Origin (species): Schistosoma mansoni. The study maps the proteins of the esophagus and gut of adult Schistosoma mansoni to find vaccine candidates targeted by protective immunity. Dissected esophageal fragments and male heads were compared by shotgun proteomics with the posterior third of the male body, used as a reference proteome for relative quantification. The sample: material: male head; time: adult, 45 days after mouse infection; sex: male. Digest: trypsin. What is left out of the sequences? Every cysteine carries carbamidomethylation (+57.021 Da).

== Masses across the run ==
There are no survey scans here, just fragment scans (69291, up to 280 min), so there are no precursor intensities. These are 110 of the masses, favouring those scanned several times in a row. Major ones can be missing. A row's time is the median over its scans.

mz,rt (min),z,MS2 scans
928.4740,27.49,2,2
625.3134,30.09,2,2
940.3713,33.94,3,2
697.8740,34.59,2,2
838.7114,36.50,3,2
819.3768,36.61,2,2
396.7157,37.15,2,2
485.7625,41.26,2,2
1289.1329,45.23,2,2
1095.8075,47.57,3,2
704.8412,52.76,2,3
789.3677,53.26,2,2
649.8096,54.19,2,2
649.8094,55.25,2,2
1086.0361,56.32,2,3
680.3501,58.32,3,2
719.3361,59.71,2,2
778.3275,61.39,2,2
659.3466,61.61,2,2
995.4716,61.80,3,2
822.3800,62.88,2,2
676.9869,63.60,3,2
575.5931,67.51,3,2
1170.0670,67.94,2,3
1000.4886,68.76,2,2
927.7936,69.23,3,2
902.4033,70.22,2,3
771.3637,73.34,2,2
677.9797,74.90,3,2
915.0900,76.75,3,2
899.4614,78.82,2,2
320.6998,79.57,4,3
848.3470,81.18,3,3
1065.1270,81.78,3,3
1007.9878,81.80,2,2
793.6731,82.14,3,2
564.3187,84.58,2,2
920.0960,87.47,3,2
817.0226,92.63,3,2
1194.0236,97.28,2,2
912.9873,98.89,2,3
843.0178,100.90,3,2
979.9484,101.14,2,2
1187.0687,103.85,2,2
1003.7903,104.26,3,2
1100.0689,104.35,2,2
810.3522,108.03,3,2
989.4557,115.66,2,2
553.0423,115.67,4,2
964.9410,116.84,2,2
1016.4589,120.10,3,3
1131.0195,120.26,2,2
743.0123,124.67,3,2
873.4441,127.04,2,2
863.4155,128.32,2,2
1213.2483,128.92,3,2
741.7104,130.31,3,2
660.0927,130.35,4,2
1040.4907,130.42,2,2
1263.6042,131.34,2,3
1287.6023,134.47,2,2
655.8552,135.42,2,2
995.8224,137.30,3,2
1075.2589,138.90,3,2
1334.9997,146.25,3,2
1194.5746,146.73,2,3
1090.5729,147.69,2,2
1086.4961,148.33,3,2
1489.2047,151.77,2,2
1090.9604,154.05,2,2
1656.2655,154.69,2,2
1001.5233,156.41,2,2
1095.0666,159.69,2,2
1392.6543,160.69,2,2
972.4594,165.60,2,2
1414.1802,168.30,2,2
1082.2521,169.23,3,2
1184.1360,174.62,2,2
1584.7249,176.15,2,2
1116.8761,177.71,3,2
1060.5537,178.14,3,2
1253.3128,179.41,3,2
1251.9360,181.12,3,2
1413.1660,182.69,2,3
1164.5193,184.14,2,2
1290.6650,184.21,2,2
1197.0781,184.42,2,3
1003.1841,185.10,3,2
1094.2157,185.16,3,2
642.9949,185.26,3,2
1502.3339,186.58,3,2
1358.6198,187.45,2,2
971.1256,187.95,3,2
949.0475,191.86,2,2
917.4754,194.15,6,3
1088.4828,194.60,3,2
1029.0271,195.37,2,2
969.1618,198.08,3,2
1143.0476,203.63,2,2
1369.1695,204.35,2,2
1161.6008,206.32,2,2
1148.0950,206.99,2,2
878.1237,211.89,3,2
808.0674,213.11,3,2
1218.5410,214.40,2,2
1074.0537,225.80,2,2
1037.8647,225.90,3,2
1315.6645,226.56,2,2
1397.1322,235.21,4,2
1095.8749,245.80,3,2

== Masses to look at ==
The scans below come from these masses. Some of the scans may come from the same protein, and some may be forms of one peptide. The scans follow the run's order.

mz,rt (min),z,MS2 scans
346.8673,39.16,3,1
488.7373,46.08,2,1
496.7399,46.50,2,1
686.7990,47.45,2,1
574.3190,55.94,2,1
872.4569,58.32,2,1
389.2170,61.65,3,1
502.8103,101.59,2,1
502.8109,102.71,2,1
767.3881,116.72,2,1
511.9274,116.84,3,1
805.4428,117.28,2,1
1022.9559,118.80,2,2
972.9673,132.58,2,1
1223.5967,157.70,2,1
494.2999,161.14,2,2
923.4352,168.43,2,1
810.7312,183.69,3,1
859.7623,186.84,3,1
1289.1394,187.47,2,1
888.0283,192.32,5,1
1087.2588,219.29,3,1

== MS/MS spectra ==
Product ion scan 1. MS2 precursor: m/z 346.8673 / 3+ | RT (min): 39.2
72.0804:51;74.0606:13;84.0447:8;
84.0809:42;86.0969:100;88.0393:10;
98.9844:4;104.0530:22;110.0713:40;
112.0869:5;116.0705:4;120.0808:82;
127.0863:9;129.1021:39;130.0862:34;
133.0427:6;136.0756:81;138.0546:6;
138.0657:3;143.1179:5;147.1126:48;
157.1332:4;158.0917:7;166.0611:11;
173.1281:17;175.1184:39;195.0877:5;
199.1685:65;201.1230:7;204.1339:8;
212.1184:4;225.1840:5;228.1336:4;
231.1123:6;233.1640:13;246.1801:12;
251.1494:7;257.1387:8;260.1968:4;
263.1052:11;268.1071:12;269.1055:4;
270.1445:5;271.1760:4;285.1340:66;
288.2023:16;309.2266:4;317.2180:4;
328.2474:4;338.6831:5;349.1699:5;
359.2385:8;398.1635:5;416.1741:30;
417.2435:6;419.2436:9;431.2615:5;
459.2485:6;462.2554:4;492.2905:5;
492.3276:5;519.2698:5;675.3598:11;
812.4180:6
Ion assignments:
175.1184,y1
288.2023,y2
359.2385,y3
519.2698,y4
675.3598,y6
812.4180,y7
158.0917,y1-NH3
271.1760,y2-NH3
72.0804,imm(V)
86.0969,imm(L/I)
110.0713,imm(H)
112.0869,imm(R-NH3)
133.0427,imm(C(cam))
Candidates:
- LLHGVCALR - 0.99
Source protein: Venom allergen-like (VAL) 11 protein (G4VC56)

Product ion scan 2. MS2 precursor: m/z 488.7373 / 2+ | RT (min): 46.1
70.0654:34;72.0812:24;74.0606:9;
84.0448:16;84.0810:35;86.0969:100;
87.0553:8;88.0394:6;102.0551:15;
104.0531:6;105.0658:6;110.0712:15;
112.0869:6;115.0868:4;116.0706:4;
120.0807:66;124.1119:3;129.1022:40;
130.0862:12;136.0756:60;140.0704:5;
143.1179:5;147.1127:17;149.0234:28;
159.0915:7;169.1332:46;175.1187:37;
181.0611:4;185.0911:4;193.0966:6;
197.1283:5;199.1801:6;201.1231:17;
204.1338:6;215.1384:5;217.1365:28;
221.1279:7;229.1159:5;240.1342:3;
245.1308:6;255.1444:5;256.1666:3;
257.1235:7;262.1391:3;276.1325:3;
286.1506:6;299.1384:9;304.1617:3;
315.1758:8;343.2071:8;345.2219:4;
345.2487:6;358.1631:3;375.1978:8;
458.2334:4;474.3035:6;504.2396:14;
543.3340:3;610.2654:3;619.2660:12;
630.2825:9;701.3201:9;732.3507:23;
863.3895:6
Ion assignments:
175.1187,y1
304.1617,y2
375.1978,y3
504.2396,y4
619.2660,y5
732.3507,y6
863.3895,y7
245.1308,b2
286.1506,y2-H2O
358.1631,y6-NH3++
217.1365,a2
84.0448,imm(E-H2O)
86.0969,imm(L/I)
88.0394,imm(D)
102.0551,imm(E)
104.0531,imm(M)
112.0869,imm(R-NH3)
Candidates:
- LMLDEAER - 0.90
Source protein: T-complex protein 1 subunit delta (G4VHD9)

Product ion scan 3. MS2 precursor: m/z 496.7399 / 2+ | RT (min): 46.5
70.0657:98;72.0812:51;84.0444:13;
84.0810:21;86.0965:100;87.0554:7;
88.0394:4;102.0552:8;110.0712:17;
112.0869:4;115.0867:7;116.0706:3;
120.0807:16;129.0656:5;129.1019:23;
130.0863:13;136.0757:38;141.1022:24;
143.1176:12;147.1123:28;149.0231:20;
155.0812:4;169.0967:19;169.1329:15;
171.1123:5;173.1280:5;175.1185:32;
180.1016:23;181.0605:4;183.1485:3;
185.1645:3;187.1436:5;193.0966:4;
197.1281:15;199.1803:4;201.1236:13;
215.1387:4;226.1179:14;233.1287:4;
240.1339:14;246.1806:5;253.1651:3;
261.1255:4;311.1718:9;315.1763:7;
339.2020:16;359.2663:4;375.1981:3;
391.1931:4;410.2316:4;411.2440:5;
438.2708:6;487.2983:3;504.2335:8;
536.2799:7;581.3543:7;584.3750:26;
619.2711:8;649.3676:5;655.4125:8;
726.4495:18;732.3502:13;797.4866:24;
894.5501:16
Against scan 2, this peptide measures about 16.01 Da heavier. The peaks in common include scan 2's y1, y3, y4, y5 and y6.
Ion assignments:
175.1185,y1
375.1981,y3
504.2335,y4
619.2711,y5
732.3502,y6
261.1255,b2
233.1287,a2
84.0444,imm(E-H2O)
86.0965,imm(L/I)
88.0394,imm(D)
102.0552,imm(E)
112.0869,imm(R-NH3)
Candidates:
- LM[Oxidation]LDEAER - 0.85
- M[Oxidation]LLDDVDR - 0.15
The fragments do not clearly separate these candidates.
Source protein: T-complex protein 1 subunit delta (G4VHD9)
Probable second peptide in the scan: VPAAAPQLVK, 2+, precursor 497.31. Ions: y1 147.1123, b2 197.1281, y2 246.1806, b4 339.2020, y3 359.2663, y5 584.3750, y6 655.4125, y7 726.4495, y8 797.4866

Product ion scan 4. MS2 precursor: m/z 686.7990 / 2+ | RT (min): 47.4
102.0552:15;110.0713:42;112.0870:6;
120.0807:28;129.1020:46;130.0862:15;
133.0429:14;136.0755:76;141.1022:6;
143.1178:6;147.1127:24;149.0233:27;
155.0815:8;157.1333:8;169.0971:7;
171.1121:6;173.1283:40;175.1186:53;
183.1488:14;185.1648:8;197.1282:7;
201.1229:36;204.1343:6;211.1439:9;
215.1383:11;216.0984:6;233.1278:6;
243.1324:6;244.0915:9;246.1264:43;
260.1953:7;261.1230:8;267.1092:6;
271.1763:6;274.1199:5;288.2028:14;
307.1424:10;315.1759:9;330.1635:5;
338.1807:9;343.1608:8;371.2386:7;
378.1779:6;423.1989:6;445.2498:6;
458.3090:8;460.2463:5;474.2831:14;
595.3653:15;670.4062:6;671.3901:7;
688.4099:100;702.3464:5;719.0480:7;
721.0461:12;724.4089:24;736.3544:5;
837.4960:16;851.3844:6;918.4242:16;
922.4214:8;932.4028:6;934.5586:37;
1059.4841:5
Ion assignments:
147.1127,y1
307.1424,y2
378.1779,y3
274.1199,b2
129.1020,y1-H2O
130.0862,y1-NH3
133.0429,a1
246.1264,a2
102.0552,imm(E)
136.0755,imm(Y)
Candidates:
- CINEVYTDACK - 0.90
Source protein: Venom allergen-like (VAL) 11 protein (G4VC56)

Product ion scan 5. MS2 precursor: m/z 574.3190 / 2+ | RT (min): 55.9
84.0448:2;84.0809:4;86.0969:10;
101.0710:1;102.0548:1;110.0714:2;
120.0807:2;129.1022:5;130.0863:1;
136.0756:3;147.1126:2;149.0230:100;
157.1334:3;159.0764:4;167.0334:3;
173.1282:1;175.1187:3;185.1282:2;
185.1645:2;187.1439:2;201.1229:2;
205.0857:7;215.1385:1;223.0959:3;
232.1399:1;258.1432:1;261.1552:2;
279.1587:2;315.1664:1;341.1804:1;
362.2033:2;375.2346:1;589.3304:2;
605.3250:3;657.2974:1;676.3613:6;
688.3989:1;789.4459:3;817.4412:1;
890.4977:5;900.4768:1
Ion assignments:
175.1187,y1
375.2346,y3
605.3250,y5
676.3613,y6
789.4459,y7
890.4977,y8
159.0764,b2
258.1432,b3
341.1804,b4-H2O
84.0448,imm(E-H2O)
86.0969,imm(L/I)
102.0548,imm(E)
Candidates:
- SAVTLATETVR - 0.99
Source protein: T-complex protein 1 subunit delta (G4VHD9)

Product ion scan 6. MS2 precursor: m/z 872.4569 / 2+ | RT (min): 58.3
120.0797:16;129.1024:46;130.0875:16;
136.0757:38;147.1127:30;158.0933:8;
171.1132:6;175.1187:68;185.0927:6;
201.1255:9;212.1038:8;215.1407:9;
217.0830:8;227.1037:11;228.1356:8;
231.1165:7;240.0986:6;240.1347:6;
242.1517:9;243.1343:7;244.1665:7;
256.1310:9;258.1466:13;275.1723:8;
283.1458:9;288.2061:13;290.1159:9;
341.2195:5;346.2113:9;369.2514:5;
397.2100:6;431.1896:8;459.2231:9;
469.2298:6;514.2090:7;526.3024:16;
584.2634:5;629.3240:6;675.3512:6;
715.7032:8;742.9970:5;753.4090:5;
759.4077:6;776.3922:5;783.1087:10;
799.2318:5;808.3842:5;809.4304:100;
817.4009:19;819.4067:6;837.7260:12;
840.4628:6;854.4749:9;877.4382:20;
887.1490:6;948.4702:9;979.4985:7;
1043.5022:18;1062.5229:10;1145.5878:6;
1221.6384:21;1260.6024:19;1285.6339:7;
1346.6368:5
Ion assignments:
147.1127,y1
275.1723,y2
346.2113,y3
817.4009,b9
1043.5022,b11
1285.6339,b13
129.1024,y1-H2O
130.0875,y1-NH3
258.1466,y2-NH3
753.4090,b9-CH4SO
979.4985,b11-CH4SO
840.4628,p-CH4SO++
Candidates:
- RAM[Oxidation]ISGGGAPEIEIAQK - 0.90
Source protein: T-complex protein 1 subunit delta (G4VHD9)

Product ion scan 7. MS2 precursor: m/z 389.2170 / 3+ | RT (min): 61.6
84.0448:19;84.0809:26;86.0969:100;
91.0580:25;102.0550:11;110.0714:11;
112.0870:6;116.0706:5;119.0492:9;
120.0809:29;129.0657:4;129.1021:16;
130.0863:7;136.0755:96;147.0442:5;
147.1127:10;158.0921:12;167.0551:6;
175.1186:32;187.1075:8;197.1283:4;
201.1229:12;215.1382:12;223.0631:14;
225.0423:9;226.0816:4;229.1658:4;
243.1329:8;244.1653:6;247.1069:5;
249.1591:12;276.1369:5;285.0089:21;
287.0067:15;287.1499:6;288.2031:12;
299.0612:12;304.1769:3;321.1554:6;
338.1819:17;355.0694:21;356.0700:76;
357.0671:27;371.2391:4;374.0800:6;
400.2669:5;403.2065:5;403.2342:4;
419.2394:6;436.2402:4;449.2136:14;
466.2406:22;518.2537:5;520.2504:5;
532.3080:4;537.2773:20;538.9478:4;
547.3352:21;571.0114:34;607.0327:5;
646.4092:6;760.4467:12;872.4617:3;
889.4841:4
Ion assignments:
147.1127,y1
244.1653,y2
400.2669,y3
547.3352,y4
646.4092,y5
760.4467,y6
889.4841,y7
129.1021,y1-H2O
130.0863,y1-NH3
872.4617,y7-NH3
436.2402,y7-H2O++
249.1591,a2
84.0448,imm(E-H2O)
84.0809,imm(K-NH3)
86.0969,imm(L/I)
102.0550,imm(E)
112.0870,imm(R-NH3)
120.0809,imm(F)
136.0755,imm(Y)
Candidates:
- YLENVFRPK - 0.99
Source protein: Venom allergen-like (VAL) 11 protein (G4VC56)

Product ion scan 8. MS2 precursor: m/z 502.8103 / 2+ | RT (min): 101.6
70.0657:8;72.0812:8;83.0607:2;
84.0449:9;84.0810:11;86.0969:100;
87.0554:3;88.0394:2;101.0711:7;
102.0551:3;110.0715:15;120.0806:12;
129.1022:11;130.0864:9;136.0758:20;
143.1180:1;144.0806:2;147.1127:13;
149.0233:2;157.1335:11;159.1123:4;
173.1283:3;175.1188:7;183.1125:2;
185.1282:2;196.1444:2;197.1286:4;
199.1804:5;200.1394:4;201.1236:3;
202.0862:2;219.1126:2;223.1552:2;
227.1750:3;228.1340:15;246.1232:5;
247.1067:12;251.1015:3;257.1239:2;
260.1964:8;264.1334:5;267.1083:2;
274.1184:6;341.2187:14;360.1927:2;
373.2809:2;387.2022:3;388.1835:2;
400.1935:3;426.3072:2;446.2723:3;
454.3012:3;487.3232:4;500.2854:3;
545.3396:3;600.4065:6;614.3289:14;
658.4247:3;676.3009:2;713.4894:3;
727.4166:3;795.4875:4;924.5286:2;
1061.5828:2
Ion assignments:
147.1127,y1
260.1964,y2
373.2809,y3
487.3232,y4
600.4065,y5
713.4894,y6
129.1022,y1-H2O
130.0864,y1-NH3
274.1184,b2-H2O
387.2022,b3-H2O
388.1835,b3-NH3
500.2854,b4-H2O
614.3289,b5-H2O
727.4166,b6-H2O
101.0711,a1
264.1334,a2
199.1804,int IL-CO
200.1394,int LN-CO
227.1750,int IL
228.1340,int LN
341.2187,int ILN
454.3012,int ILNI
84.0449,imm(Q-NH3)
84.0810,imm(K-NH3)
86.0969,imm(L/I)
87.0554,imm(N)
136.0758,imm(Y)
Candidates:
- QYILNIIK - 0.99
Source protein: T-complex protein 1 subunit delta (G4VHD9)

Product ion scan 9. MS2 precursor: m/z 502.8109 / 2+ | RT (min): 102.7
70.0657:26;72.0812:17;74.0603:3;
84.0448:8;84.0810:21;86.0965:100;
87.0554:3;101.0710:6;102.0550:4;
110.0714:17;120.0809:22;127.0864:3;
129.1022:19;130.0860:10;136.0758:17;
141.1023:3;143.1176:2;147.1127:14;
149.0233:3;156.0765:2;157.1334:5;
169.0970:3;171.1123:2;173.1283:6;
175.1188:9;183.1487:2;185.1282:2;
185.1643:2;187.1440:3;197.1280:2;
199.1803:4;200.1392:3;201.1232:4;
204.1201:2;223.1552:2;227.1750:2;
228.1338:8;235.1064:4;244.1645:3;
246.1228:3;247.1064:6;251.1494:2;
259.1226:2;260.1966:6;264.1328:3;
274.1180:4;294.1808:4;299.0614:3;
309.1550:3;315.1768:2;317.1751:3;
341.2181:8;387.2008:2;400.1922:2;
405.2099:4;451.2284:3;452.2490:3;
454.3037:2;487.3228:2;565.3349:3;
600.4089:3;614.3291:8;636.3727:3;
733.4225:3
Same precursor as scan 8. The peaks in common include that scan's y1, y2, y4 and y5.
Ion assignments:
147.1127,y1
260.1966,y2
487.3228,y4
244.1645,y4++
600.4089,y5
405.2099,b3
129.1022,y1-H2O
130.0860,y1-NH3
274.1180,b2-H2O
387.2008,b3-H2O
614.3291,b5-H2O
101.0710,a1
264.1328,a2
341.2181,int ILN
454.3037,int ILNI
84.0448,imm(Q-NH3)
84.0810,imm(K-NH3)
86.0965,imm(L/I)
87.0554,imm(N)
136.0758,imm(Y)
Candidates:
- QYILNIIK - 0.95
Source protein: T-complex protein 1 subunit delta (G4VHD9)
Probable second peptide in the scan: YKEALLGPALGTFK, 3+, precursor 503.29. Ions: y2 294.1808, y4 452.2490, y5 565.3349, y6 636.3727, y7 733.4225

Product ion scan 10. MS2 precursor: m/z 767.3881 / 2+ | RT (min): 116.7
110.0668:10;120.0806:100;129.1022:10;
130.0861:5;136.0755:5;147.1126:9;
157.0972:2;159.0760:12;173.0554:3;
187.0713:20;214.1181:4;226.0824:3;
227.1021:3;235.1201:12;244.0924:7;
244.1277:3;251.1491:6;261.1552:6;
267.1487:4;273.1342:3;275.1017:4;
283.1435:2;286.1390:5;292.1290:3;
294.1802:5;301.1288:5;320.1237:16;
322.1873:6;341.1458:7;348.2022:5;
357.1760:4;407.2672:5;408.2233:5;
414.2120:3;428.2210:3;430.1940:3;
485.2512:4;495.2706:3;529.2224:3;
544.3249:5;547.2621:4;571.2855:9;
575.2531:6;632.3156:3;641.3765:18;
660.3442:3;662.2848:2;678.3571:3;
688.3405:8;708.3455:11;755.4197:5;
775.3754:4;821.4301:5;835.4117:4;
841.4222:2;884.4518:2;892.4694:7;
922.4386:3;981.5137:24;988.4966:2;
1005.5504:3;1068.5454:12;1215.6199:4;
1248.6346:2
Ion assignments:
147.1126,y1
261.1552,y2
408.2233,y3
571.2855,y4
708.3455,y5
821.4301,y6
892.4694,y7
1005.5504,y8
1248.6346,y10
187.0713,b2
286.1390,b3
529.2224,b5
129.1022,y1-H2O
130.0861,y1-NH3
244.1277,y2-NH3
159.0760,a2
214.1181,int VN
226.0824,int NE-H2O
244.0924,int NE
251.1491,int LH
273.1342,int HY-CO
301.1288,int HY
322.1873,int ALH
357.1760,int NEL
414.2120,int LHY
485.2512,int ALHY
120.0806,imm(F)
136.0755,imm(Y)
Candidates:
- DAVNELALHYFNK - 0.99
Source protein: T-complex protein 1 subunit delta (G4VHD9)
Probable second peptide in the scan: DGFFSPENPHLFK, 2+, precursor 767.87. Ions: b2 173.0554, y2 294.1802, b3 320.1237, y3 407.2672, y4 544.3249, y5 641.3765, y6 755.4197, y8 981.5137, y9 1068.5454, y10 1215.6199

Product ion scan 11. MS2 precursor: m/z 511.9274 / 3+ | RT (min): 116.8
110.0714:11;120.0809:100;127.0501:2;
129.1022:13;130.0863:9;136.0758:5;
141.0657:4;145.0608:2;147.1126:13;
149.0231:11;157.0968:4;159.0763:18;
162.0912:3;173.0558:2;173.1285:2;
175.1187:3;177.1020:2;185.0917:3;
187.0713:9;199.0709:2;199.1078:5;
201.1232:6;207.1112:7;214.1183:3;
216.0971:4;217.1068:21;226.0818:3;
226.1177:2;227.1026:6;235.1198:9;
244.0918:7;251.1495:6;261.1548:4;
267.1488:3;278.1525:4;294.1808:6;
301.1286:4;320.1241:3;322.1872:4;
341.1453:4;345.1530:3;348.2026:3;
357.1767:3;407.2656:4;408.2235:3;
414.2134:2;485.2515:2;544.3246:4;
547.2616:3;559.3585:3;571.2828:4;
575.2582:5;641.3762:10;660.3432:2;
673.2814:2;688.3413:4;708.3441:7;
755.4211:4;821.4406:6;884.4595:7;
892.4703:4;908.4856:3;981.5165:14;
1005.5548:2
The same neutral mass as scan 10, at another charge and at about the same time. The peaks in common include that scan's y1, y2, y3, y4, y5, y6, y7 and y8.
Ion assignments:
147.1126,y1
261.1548,y2
408.2235,y3
571.2828,y4
708.3441,y5
821.4406,y6
892.4703,y7
1005.5548,y8
187.0713,b2
129.1022,y1-H2O
130.0863,y1-NH3
159.0763,a2
214.1183,int VN
216.0971,int NE-CO
226.0818,int NE-H2O
244.0918,int NE
251.1495,int LH
301.1286,int HY
322.1872,int ALH
357.1767,int NEL
414.2134,int LHY
485.2515,int ALHY
110.0714,imm(H)
120.0809,imm(F)
136.0758,imm(Y)
Candidates:
- DAVNELALHYFNK - 0.99
Source protein: T-complex protein 1 subunit delta (G4VHD9)

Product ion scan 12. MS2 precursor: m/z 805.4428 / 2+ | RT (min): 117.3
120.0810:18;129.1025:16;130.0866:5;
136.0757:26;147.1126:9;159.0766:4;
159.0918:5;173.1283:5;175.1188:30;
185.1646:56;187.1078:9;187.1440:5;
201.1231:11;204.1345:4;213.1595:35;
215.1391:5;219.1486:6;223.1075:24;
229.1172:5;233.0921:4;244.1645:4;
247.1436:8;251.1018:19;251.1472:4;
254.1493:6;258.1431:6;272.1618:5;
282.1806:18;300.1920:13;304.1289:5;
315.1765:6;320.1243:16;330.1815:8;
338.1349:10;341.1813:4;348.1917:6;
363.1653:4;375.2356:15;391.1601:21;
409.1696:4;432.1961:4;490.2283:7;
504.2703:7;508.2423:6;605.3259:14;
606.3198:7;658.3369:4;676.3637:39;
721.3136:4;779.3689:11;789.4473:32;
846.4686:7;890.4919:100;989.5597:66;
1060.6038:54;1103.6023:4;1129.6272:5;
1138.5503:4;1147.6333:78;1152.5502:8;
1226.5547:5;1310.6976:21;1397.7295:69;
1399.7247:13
Compared with scan 5, the neutral mass is about 462.25 Da heavier. Shared peaks include that scan's y1, y3, y5, y6, y7 and y8.
Ion assignments:
175.1188,y1
375.2356,y3
605.3259,y5
676.3637,y6
789.4473,y7
890.4919,y8
989.5597,y9
1060.6038,y10
1147.6333,y11
1310.6976,y12
1397.7295,y13
213.1595,b2
300.1920,b3
1129.6272,y11-H2O
282.1806,b3-H2O
185.1646,a2
159.0766,int SA
173.1283,int VT-CO
187.1078,int VS
187.1440,int TL-CO
201.1231,int VT
215.1391,int TL
223.1075,int SY-CO
233.0921,int SY-H2O
251.1018,int SY
254.1493,int AVT-H2O
258.1431,int SAV
272.1618,int AVT
320.1243,int SYS-H2O
338.1349,int SYS
409.1696,int SYSA
136.0757,imm(Y)
Candidates:
- LVSYSAVTLATETVR - 0.99
Source protein: T-complex protein 1 subunit delta (G4VHD9)

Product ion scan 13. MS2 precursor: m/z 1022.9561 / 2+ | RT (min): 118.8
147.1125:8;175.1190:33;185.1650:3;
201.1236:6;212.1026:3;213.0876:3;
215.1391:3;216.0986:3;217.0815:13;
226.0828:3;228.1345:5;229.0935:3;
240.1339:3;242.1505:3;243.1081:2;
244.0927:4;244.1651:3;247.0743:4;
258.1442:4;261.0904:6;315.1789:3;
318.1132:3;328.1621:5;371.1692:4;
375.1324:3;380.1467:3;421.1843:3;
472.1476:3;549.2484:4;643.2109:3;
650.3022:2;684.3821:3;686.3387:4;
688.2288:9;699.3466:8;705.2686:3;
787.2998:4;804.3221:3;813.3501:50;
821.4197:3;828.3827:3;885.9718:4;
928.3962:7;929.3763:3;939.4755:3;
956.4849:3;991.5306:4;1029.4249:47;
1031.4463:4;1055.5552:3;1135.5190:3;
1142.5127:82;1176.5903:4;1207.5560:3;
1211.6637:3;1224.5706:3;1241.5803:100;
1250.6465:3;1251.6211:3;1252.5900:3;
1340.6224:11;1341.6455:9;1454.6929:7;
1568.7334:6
Ion assignments:
175.1190,y1
421.1843,y3
549.2484,y4
650.3022,y5
813.3501,y6
928.3962,y7
1029.4249,y8
1142.5127,y9
1241.5803,y10
1454.6929,y12
1568.7334,y13
217.0815,b2
804.3221,b7
1224.5706,y10-NH3
688.2288,b6-NH3
787.2998,b7-NH3
215.1391,int IT
216.0986,int EN-CO
226.0828,int EN-H2O
229.0935,int NN
244.0927,int EN
247.0743,int DM
261.0904,int ME
328.1621,int NNV
375.1324,int MEN
380.1467,int TDY
Candidates:
- TDMENNVVITDYTQMDR - 0.99
Source protein: T-complex protein 1 subunit delta (G4VHD9)

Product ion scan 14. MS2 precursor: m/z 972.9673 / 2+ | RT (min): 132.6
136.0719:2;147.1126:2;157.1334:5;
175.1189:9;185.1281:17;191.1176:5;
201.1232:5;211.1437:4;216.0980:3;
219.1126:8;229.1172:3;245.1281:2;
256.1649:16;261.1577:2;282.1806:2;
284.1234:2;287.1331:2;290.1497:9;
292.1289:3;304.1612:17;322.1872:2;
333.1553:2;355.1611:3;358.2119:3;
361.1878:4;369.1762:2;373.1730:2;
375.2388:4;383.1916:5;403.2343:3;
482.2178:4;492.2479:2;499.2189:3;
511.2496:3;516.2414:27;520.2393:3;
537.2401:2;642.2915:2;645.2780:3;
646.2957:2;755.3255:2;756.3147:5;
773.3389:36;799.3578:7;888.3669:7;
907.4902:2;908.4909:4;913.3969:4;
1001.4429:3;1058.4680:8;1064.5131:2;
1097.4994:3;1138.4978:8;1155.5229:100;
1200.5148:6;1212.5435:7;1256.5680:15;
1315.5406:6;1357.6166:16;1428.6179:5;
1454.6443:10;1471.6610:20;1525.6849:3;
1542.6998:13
Ion assignments:
175.1189,y1
322.1872,y2
482.2178,y3
645.2780,y4
773.3389,y5
888.3669,y6
1001.4429,y7
1058.4680,y8
1155.5229,y9
1256.5680,y10
1357.6166,y11
1471.6610,y12
1542.6998,y13
185.1281,b2
256.1649,b3
403.2343,b4
756.3147,y5-NH3
1138.4978,y9-NH3
1454.6443,y12-NH3
1525.6849,y13-NH3
157.1334,a2
375.2388,a4
191.1176,int AF-CO
201.1232,int LD-CO
216.0980,int NT
219.1126,int AF
229.1172,int LD
287.1331,int ANT
290.1497,int AAF
292.1289,int QY
333.1553,int FAN
361.1878,int AAFA
383.1916,int PGLD
511.2496,int PGLDQ
520.2393,int LDQY
Candidates:
- LAAFANTTPGLDQYCFR - 0.99
Source protein: T-complex protein 1 subunit delta (G4VHD9)

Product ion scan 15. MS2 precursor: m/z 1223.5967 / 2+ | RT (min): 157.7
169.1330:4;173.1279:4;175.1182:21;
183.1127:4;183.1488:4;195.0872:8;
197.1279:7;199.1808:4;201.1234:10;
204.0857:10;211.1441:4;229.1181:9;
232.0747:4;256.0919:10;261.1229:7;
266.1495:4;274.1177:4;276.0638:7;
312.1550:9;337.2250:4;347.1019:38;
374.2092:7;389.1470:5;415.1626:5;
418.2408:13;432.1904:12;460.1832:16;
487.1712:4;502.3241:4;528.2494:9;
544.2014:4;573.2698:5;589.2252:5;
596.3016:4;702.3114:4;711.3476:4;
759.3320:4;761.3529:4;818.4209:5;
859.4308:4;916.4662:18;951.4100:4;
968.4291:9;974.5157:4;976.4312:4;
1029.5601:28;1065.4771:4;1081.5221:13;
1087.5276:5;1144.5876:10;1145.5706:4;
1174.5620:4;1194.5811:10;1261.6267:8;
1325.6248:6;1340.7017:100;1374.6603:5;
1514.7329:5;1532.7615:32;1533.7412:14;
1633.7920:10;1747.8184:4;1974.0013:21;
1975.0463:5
Ion assignments:
502.3241,y4
916.4662,y8
1029.5601,y9
1144.5876,y10
1340.7017,y12
232.0747,b2
347.1019,b3
460.1832,b4
573.2698,b5
702.3114,b6
759.3320,b7
432.1904,a4
312.1550,int PVD
389.1470,int CDI
596.3016,int PVDLGN
Candidates:
- ACDILEGM[Oxidation]SIPVDLGNNEELIK - 0.99
Source protein: T-complex protein 1 subunit delta (G4VHD9)

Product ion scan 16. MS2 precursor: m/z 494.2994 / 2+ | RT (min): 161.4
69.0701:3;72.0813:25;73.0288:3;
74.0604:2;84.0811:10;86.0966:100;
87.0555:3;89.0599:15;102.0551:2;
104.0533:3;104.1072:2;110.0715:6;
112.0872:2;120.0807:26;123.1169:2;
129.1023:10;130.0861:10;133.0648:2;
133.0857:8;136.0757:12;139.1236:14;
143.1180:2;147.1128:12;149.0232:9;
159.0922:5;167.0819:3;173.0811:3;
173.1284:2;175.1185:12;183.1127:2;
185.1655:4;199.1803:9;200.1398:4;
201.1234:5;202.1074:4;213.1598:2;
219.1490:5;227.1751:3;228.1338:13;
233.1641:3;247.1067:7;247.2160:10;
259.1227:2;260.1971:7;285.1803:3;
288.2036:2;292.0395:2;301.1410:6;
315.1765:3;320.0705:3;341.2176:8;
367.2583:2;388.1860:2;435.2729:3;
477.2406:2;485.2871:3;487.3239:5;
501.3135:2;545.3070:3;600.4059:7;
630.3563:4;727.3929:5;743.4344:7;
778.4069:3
Compared with scan 8, the neutral mass is about 17.02 Da lighter. Recurring here: that scan's y1, y2, y4 and y5.
Ion assignments:
147.1128,y1
260.1971,y2
487.3239,y4
600.4059,y5
388.1860,b3
129.1023,y1-H2O
130.0861,y1-NH3
247.1067,a2
485.2871,p-H2O++
341.2176,int ILN
84.0811,imm(K-NH3)
86.0966,imm(L/I)
87.0555,imm(N)
136.0757,imm(Y)
Candidates:
- [Gln->pyro-Glu]-QYILNIIK - 0.95
Source protein: T-complex protein 1 subunit delta (G4VHD9)

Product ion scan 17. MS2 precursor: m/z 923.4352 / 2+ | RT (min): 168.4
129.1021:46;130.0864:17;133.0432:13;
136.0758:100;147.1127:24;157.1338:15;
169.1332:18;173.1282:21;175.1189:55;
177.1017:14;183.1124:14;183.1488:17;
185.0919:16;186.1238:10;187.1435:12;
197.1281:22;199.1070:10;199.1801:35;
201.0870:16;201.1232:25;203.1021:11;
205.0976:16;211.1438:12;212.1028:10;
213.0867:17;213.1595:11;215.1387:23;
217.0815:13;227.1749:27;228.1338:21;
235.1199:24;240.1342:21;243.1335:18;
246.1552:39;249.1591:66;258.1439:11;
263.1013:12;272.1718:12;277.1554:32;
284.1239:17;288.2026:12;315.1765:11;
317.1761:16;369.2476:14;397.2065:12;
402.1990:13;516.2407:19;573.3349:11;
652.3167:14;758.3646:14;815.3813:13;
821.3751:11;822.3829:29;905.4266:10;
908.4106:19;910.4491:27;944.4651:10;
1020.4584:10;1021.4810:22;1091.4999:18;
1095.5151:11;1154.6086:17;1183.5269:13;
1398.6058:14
Ion assignments: none
Candidates: not identified

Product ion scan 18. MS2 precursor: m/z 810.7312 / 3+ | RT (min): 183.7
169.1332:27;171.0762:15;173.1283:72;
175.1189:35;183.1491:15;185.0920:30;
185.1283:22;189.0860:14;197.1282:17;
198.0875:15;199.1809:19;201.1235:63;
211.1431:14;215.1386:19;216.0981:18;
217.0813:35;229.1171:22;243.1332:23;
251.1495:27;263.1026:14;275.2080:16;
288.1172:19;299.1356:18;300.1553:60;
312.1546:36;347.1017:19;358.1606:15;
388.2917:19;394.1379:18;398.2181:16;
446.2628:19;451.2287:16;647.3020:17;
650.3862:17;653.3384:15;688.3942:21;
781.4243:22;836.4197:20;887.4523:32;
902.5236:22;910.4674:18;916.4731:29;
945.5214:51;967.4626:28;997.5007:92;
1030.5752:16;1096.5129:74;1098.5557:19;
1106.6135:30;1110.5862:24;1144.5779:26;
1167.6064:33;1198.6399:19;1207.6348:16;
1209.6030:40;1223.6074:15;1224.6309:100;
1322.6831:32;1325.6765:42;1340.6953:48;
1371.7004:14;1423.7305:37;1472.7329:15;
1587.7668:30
Compared with scan 15, the neutral mass is about 16.01 Da lighter. The peaks in common include that scan's b3, y8, y10 and y12.
Ion assignments:
916.4731,y8
1144.5779,y10
1340.6953,y12
836.4197,y15++
347.1017,b3
1322.6831,y12-H2O
Candidates:
- ACDILEGMSIPVDLGNNEELIK - 0.60
- anything else - 0.40
Source protein: T-complex protein 1 subunit delta (G4VHD9), if the peptide is right
Probable second peptide in the scan: GGTTSEALEDFTGGISEMFDLKK, 3+, precursor 811.72. Ions: b3 216.0981, y2 275.2080, y3 388.2917, y5 650.3862, y6 781.4243, y7 910.4674, y8 997.5007, y9 1110.5862, y10 1167.6064, y12 1325.6765, y13 1472.7329, y14 1587.7668

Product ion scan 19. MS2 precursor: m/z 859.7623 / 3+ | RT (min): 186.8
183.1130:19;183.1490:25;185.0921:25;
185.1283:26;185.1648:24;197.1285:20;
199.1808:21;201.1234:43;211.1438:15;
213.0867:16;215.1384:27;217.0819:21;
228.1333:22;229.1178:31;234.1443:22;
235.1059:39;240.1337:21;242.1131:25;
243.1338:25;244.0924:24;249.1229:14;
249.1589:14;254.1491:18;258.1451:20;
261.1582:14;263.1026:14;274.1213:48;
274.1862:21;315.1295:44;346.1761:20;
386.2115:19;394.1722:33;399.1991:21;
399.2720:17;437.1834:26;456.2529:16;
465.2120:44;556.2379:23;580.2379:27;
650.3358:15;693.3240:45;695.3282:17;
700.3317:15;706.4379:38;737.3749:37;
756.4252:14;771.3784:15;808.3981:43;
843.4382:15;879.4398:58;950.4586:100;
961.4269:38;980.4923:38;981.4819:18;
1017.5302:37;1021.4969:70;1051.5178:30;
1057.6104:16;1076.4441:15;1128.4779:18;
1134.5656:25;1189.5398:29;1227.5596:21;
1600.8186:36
Ion assignments:
234.1443,y2
394.1722,y3
465.2120,y4
580.2379,y5
693.3240,y6
950.4586,y9
1021.4969,y10
315.1295,b3
1128.4779,b12-H2O
240.1337,int GSL-H2O
244.0924,int AGD
258.1451,int GSL
Candidates:
- AQDIEAGDGTTSVVVLAGSLLDACSK - 0.90
Source protein: T-complex protein 1 subunit delta (G4VHD9)

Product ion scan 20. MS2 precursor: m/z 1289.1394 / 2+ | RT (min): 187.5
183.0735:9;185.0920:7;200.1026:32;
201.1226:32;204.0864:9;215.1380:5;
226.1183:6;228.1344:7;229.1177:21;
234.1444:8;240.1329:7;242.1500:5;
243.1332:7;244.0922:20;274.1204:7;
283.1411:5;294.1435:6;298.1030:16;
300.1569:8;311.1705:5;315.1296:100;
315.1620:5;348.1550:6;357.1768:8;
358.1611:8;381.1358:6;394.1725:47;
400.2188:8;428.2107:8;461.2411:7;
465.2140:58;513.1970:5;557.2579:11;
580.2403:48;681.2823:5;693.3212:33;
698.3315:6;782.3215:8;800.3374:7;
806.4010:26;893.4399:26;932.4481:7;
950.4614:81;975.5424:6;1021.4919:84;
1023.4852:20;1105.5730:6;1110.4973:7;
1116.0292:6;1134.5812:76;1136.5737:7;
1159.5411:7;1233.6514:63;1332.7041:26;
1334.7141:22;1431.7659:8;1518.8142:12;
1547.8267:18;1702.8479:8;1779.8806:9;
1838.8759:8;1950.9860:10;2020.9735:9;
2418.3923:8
Same neutral mass as scan 19, at another charge. Recurring here: that scan's b3, y2, y3, y4, y5, y6, y9 and y10.
Ion assignments:
234.1444,y2
394.1725,y3
465.2140,y4
580.2403,y5
693.3212,y6
806.4010,y7
893.4399,y8
950.4614,y9
1021.4919,y10
1134.5812,y11
1233.6514,y12
1332.7041,y13
1431.7659,y14
1518.8142,y15
200.1026,b2
315.1296,b3
428.2107,b4
557.2579,b5
800.3374,b8
932.4481,y9-H2O
183.0735,b2-NH3
298.1030,b3-NH3
782.3215,b8-H2O
400.2188,a4
201.1226,int SL
215.1380,int IE-CO
229.1177,int DI
242.1500,int LAG
243.1332,int IE
244.0922,int QD
300.1569,int LDA
357.1768,int QDI
358.1611,int DIE
Candidates:
- AQDIEAGDGTTSVVVLAGSLLDACSK - 0.99
Source protein: T-complex protein 1 subunit delta (G4VHD9)

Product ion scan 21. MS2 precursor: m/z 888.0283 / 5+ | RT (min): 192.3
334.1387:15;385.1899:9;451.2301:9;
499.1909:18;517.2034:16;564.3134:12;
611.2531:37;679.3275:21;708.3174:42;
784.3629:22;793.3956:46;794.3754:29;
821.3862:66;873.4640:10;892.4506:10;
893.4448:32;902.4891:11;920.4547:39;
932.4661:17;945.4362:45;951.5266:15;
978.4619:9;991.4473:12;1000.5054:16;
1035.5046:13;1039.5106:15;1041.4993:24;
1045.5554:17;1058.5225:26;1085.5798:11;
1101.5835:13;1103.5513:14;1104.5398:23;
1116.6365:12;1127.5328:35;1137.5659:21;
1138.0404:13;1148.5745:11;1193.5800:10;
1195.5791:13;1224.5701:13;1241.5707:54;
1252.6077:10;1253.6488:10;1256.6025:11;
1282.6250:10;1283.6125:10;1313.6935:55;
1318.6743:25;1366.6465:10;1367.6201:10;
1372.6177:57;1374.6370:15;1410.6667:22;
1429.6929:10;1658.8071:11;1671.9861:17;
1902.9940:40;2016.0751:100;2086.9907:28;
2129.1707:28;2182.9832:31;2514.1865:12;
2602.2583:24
Ion assignments:
945.4362,y8
1058.5225,y9
1195.5791,y10
1282.6250,y11
1410.6667,y12
1137.5659,y19++
1366.6465,y23++
978.4619,y25+++
611.2531,b6
708.3174,b7
821.3862,b8
920.4547,b9
1148.5745,b11
1193.5800,b32+++
1041.4993,y9-NH3
1035.5046,y18-H2O++
1256.6025,y21-H2O++
793.3956,a8
Candidates:
- SQHGSNPLVLDQNLSNMAQQWADHLLQQSHLSNSGYVYR - 0.90
Source protein: Venom allergen-like (VAL) 11 protein (G4VC56)

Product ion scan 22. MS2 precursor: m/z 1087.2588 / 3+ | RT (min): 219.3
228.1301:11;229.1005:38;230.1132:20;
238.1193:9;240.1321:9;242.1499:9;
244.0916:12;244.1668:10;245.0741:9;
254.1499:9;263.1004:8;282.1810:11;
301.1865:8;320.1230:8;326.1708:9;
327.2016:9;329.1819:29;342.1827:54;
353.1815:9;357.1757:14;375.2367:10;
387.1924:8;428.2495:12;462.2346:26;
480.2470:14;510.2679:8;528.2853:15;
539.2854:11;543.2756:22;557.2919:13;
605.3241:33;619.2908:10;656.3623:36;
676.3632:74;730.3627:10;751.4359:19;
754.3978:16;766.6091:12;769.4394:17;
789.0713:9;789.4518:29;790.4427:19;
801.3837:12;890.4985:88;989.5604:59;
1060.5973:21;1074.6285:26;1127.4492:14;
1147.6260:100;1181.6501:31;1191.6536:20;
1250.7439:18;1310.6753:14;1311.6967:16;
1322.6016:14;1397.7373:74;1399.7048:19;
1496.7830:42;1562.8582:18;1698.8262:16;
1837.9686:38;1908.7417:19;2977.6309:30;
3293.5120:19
Compared with scan 12, this peptide measures about 1649.88 Da heavier. The peaks in common include that scan's y6, y7, y8, y9, y10, y11, y12 and y13.
Ion assignments:
375.2367,y3
605.3241,y5
676.3632,y6
789.4518,y7
890.4985,y8
989.5604,y9
1060.5973,y10
1147.6260,y11
1310.6753,y12
1397.7373,y13
1496.7830,y14
1837.9686,y17
230.1132,b3
329.1819,b4
428.2495,b5
543.2756,b6
656.3623,b7
769.4394,b8
1181.6501,b12
751.4359,b8-H2O
301.1865,a4
229.1005,int PM
242.1499,int IQ
327.2016,int NVI
342.1827,int PML
528.2853,int PMLVS
Candidates:
- TGAVVDILAQNVIQPMLVSYSAVTLATETVR - 0.99
Source protein: T-complex protein 1 subunit delta (G4VHD9)

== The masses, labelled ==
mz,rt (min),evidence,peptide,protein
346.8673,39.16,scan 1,LLHGVCALR,Venom allergen-like (VAL) 11 protein (G4VC56)
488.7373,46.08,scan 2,LMLDEAER,T-complex protein 1 subunit delta (G4VHD9)
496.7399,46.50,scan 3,LM[Oxidation]LDEAER,T-complex protein 1 subunit delta (G4VHD9)
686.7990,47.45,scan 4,CINEVYTDACK,Venom allergen-like (VAL) 11 protein (G4VC56)
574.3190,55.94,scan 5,SAVTLATETVR,T-complex protein 1 subunit delta (G4VHD9)
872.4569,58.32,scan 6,RAM[Oxidation]ISGGGAPEIEIAQK,T-complex protein 1 subunit delta (G4VHD9)
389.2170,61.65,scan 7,YLENVFRPK,Venom allergen-like (VAL) 11 protein (G4VC56)
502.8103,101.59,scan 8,QYILNIIK,T-complex protein 1 subunit delta (G4VHD9)
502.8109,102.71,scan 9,QYILNIIK,T-complex protein 1 subunit delta (G4VHD9)
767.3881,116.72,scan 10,DAVNELALHYFNK,T-complex protein 1 subunit delta (G4VHD9)
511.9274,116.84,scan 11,DAVNELALHYFNK,T-complex protein 1 subunit delta (G4VHD9)
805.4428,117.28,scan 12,LVSYSAVTLATETVR,T-complex protein 1 subunit delta (G4VHD9)
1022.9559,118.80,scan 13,TDMENNVVITDYTQMDR,T-complex protein 1 subunit delta (G4VHD9)
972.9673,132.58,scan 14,LAAFANTTPGLDQYCFR,T-complex protein 1 subunit delta (G4VHD9)
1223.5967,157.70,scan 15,ACDILEGM[Oxidation]SIPVDLGNNEELIK,T-complex protein 1 subunit delta (G4VHD9)
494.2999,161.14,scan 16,[Gln->pyro-Glu]-QYILNIIK,T-complex protein 1 subunit delta (G4VHD9)
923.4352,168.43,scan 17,unlabelled,-
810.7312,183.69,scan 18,ACDILEGMSIPVDLGNNEELIK (uncertain),"T-complex protein 1 subunit delta (G4VHD9), if the peptide is right"
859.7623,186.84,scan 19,AQDIEAGDGTTSVVVLAGSLLDACSK,T-complex protein 1 subunit delta (G4VHD9)
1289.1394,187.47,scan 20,AQDIEAGDGTTSVVVLAGSLLDACSK,T-complex protein 1 subunit delta (G4VHD9)
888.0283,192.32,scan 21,SQHGSNPLVLDQNLSNMAQQWADHLLQQSHLSNSGYVYR,Venom allergen-like (VAL) 11 protein (G4VC56)
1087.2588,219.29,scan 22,TGAVVDILAQNVIQPMLVSYSAVTLATETVR,T-complex protein 1 subunit delta (G4VHD9)

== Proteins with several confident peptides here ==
- Scans 1, 4, 7 and 21: 4 peptides of Venom allergen-like (VAL) 11 protein (G4VC56). These scans cover residues 20-28, 143-151, 230-240 and 278-316 of its 423 residues.
- Scans 2, 3, 5, 6, 8, 9, 10, 11, 12, 13, 14, 15, 16, 19, 20 and 22: 11 peptides of T-complex protein 1 subunit delta (G4VHD9). These scans cover residues 95-120, 142-163, 257-273, 280-287, 306-318, 393-400, 416-449 and 494-524 of its 538 residues. Scan 18 may belong here too.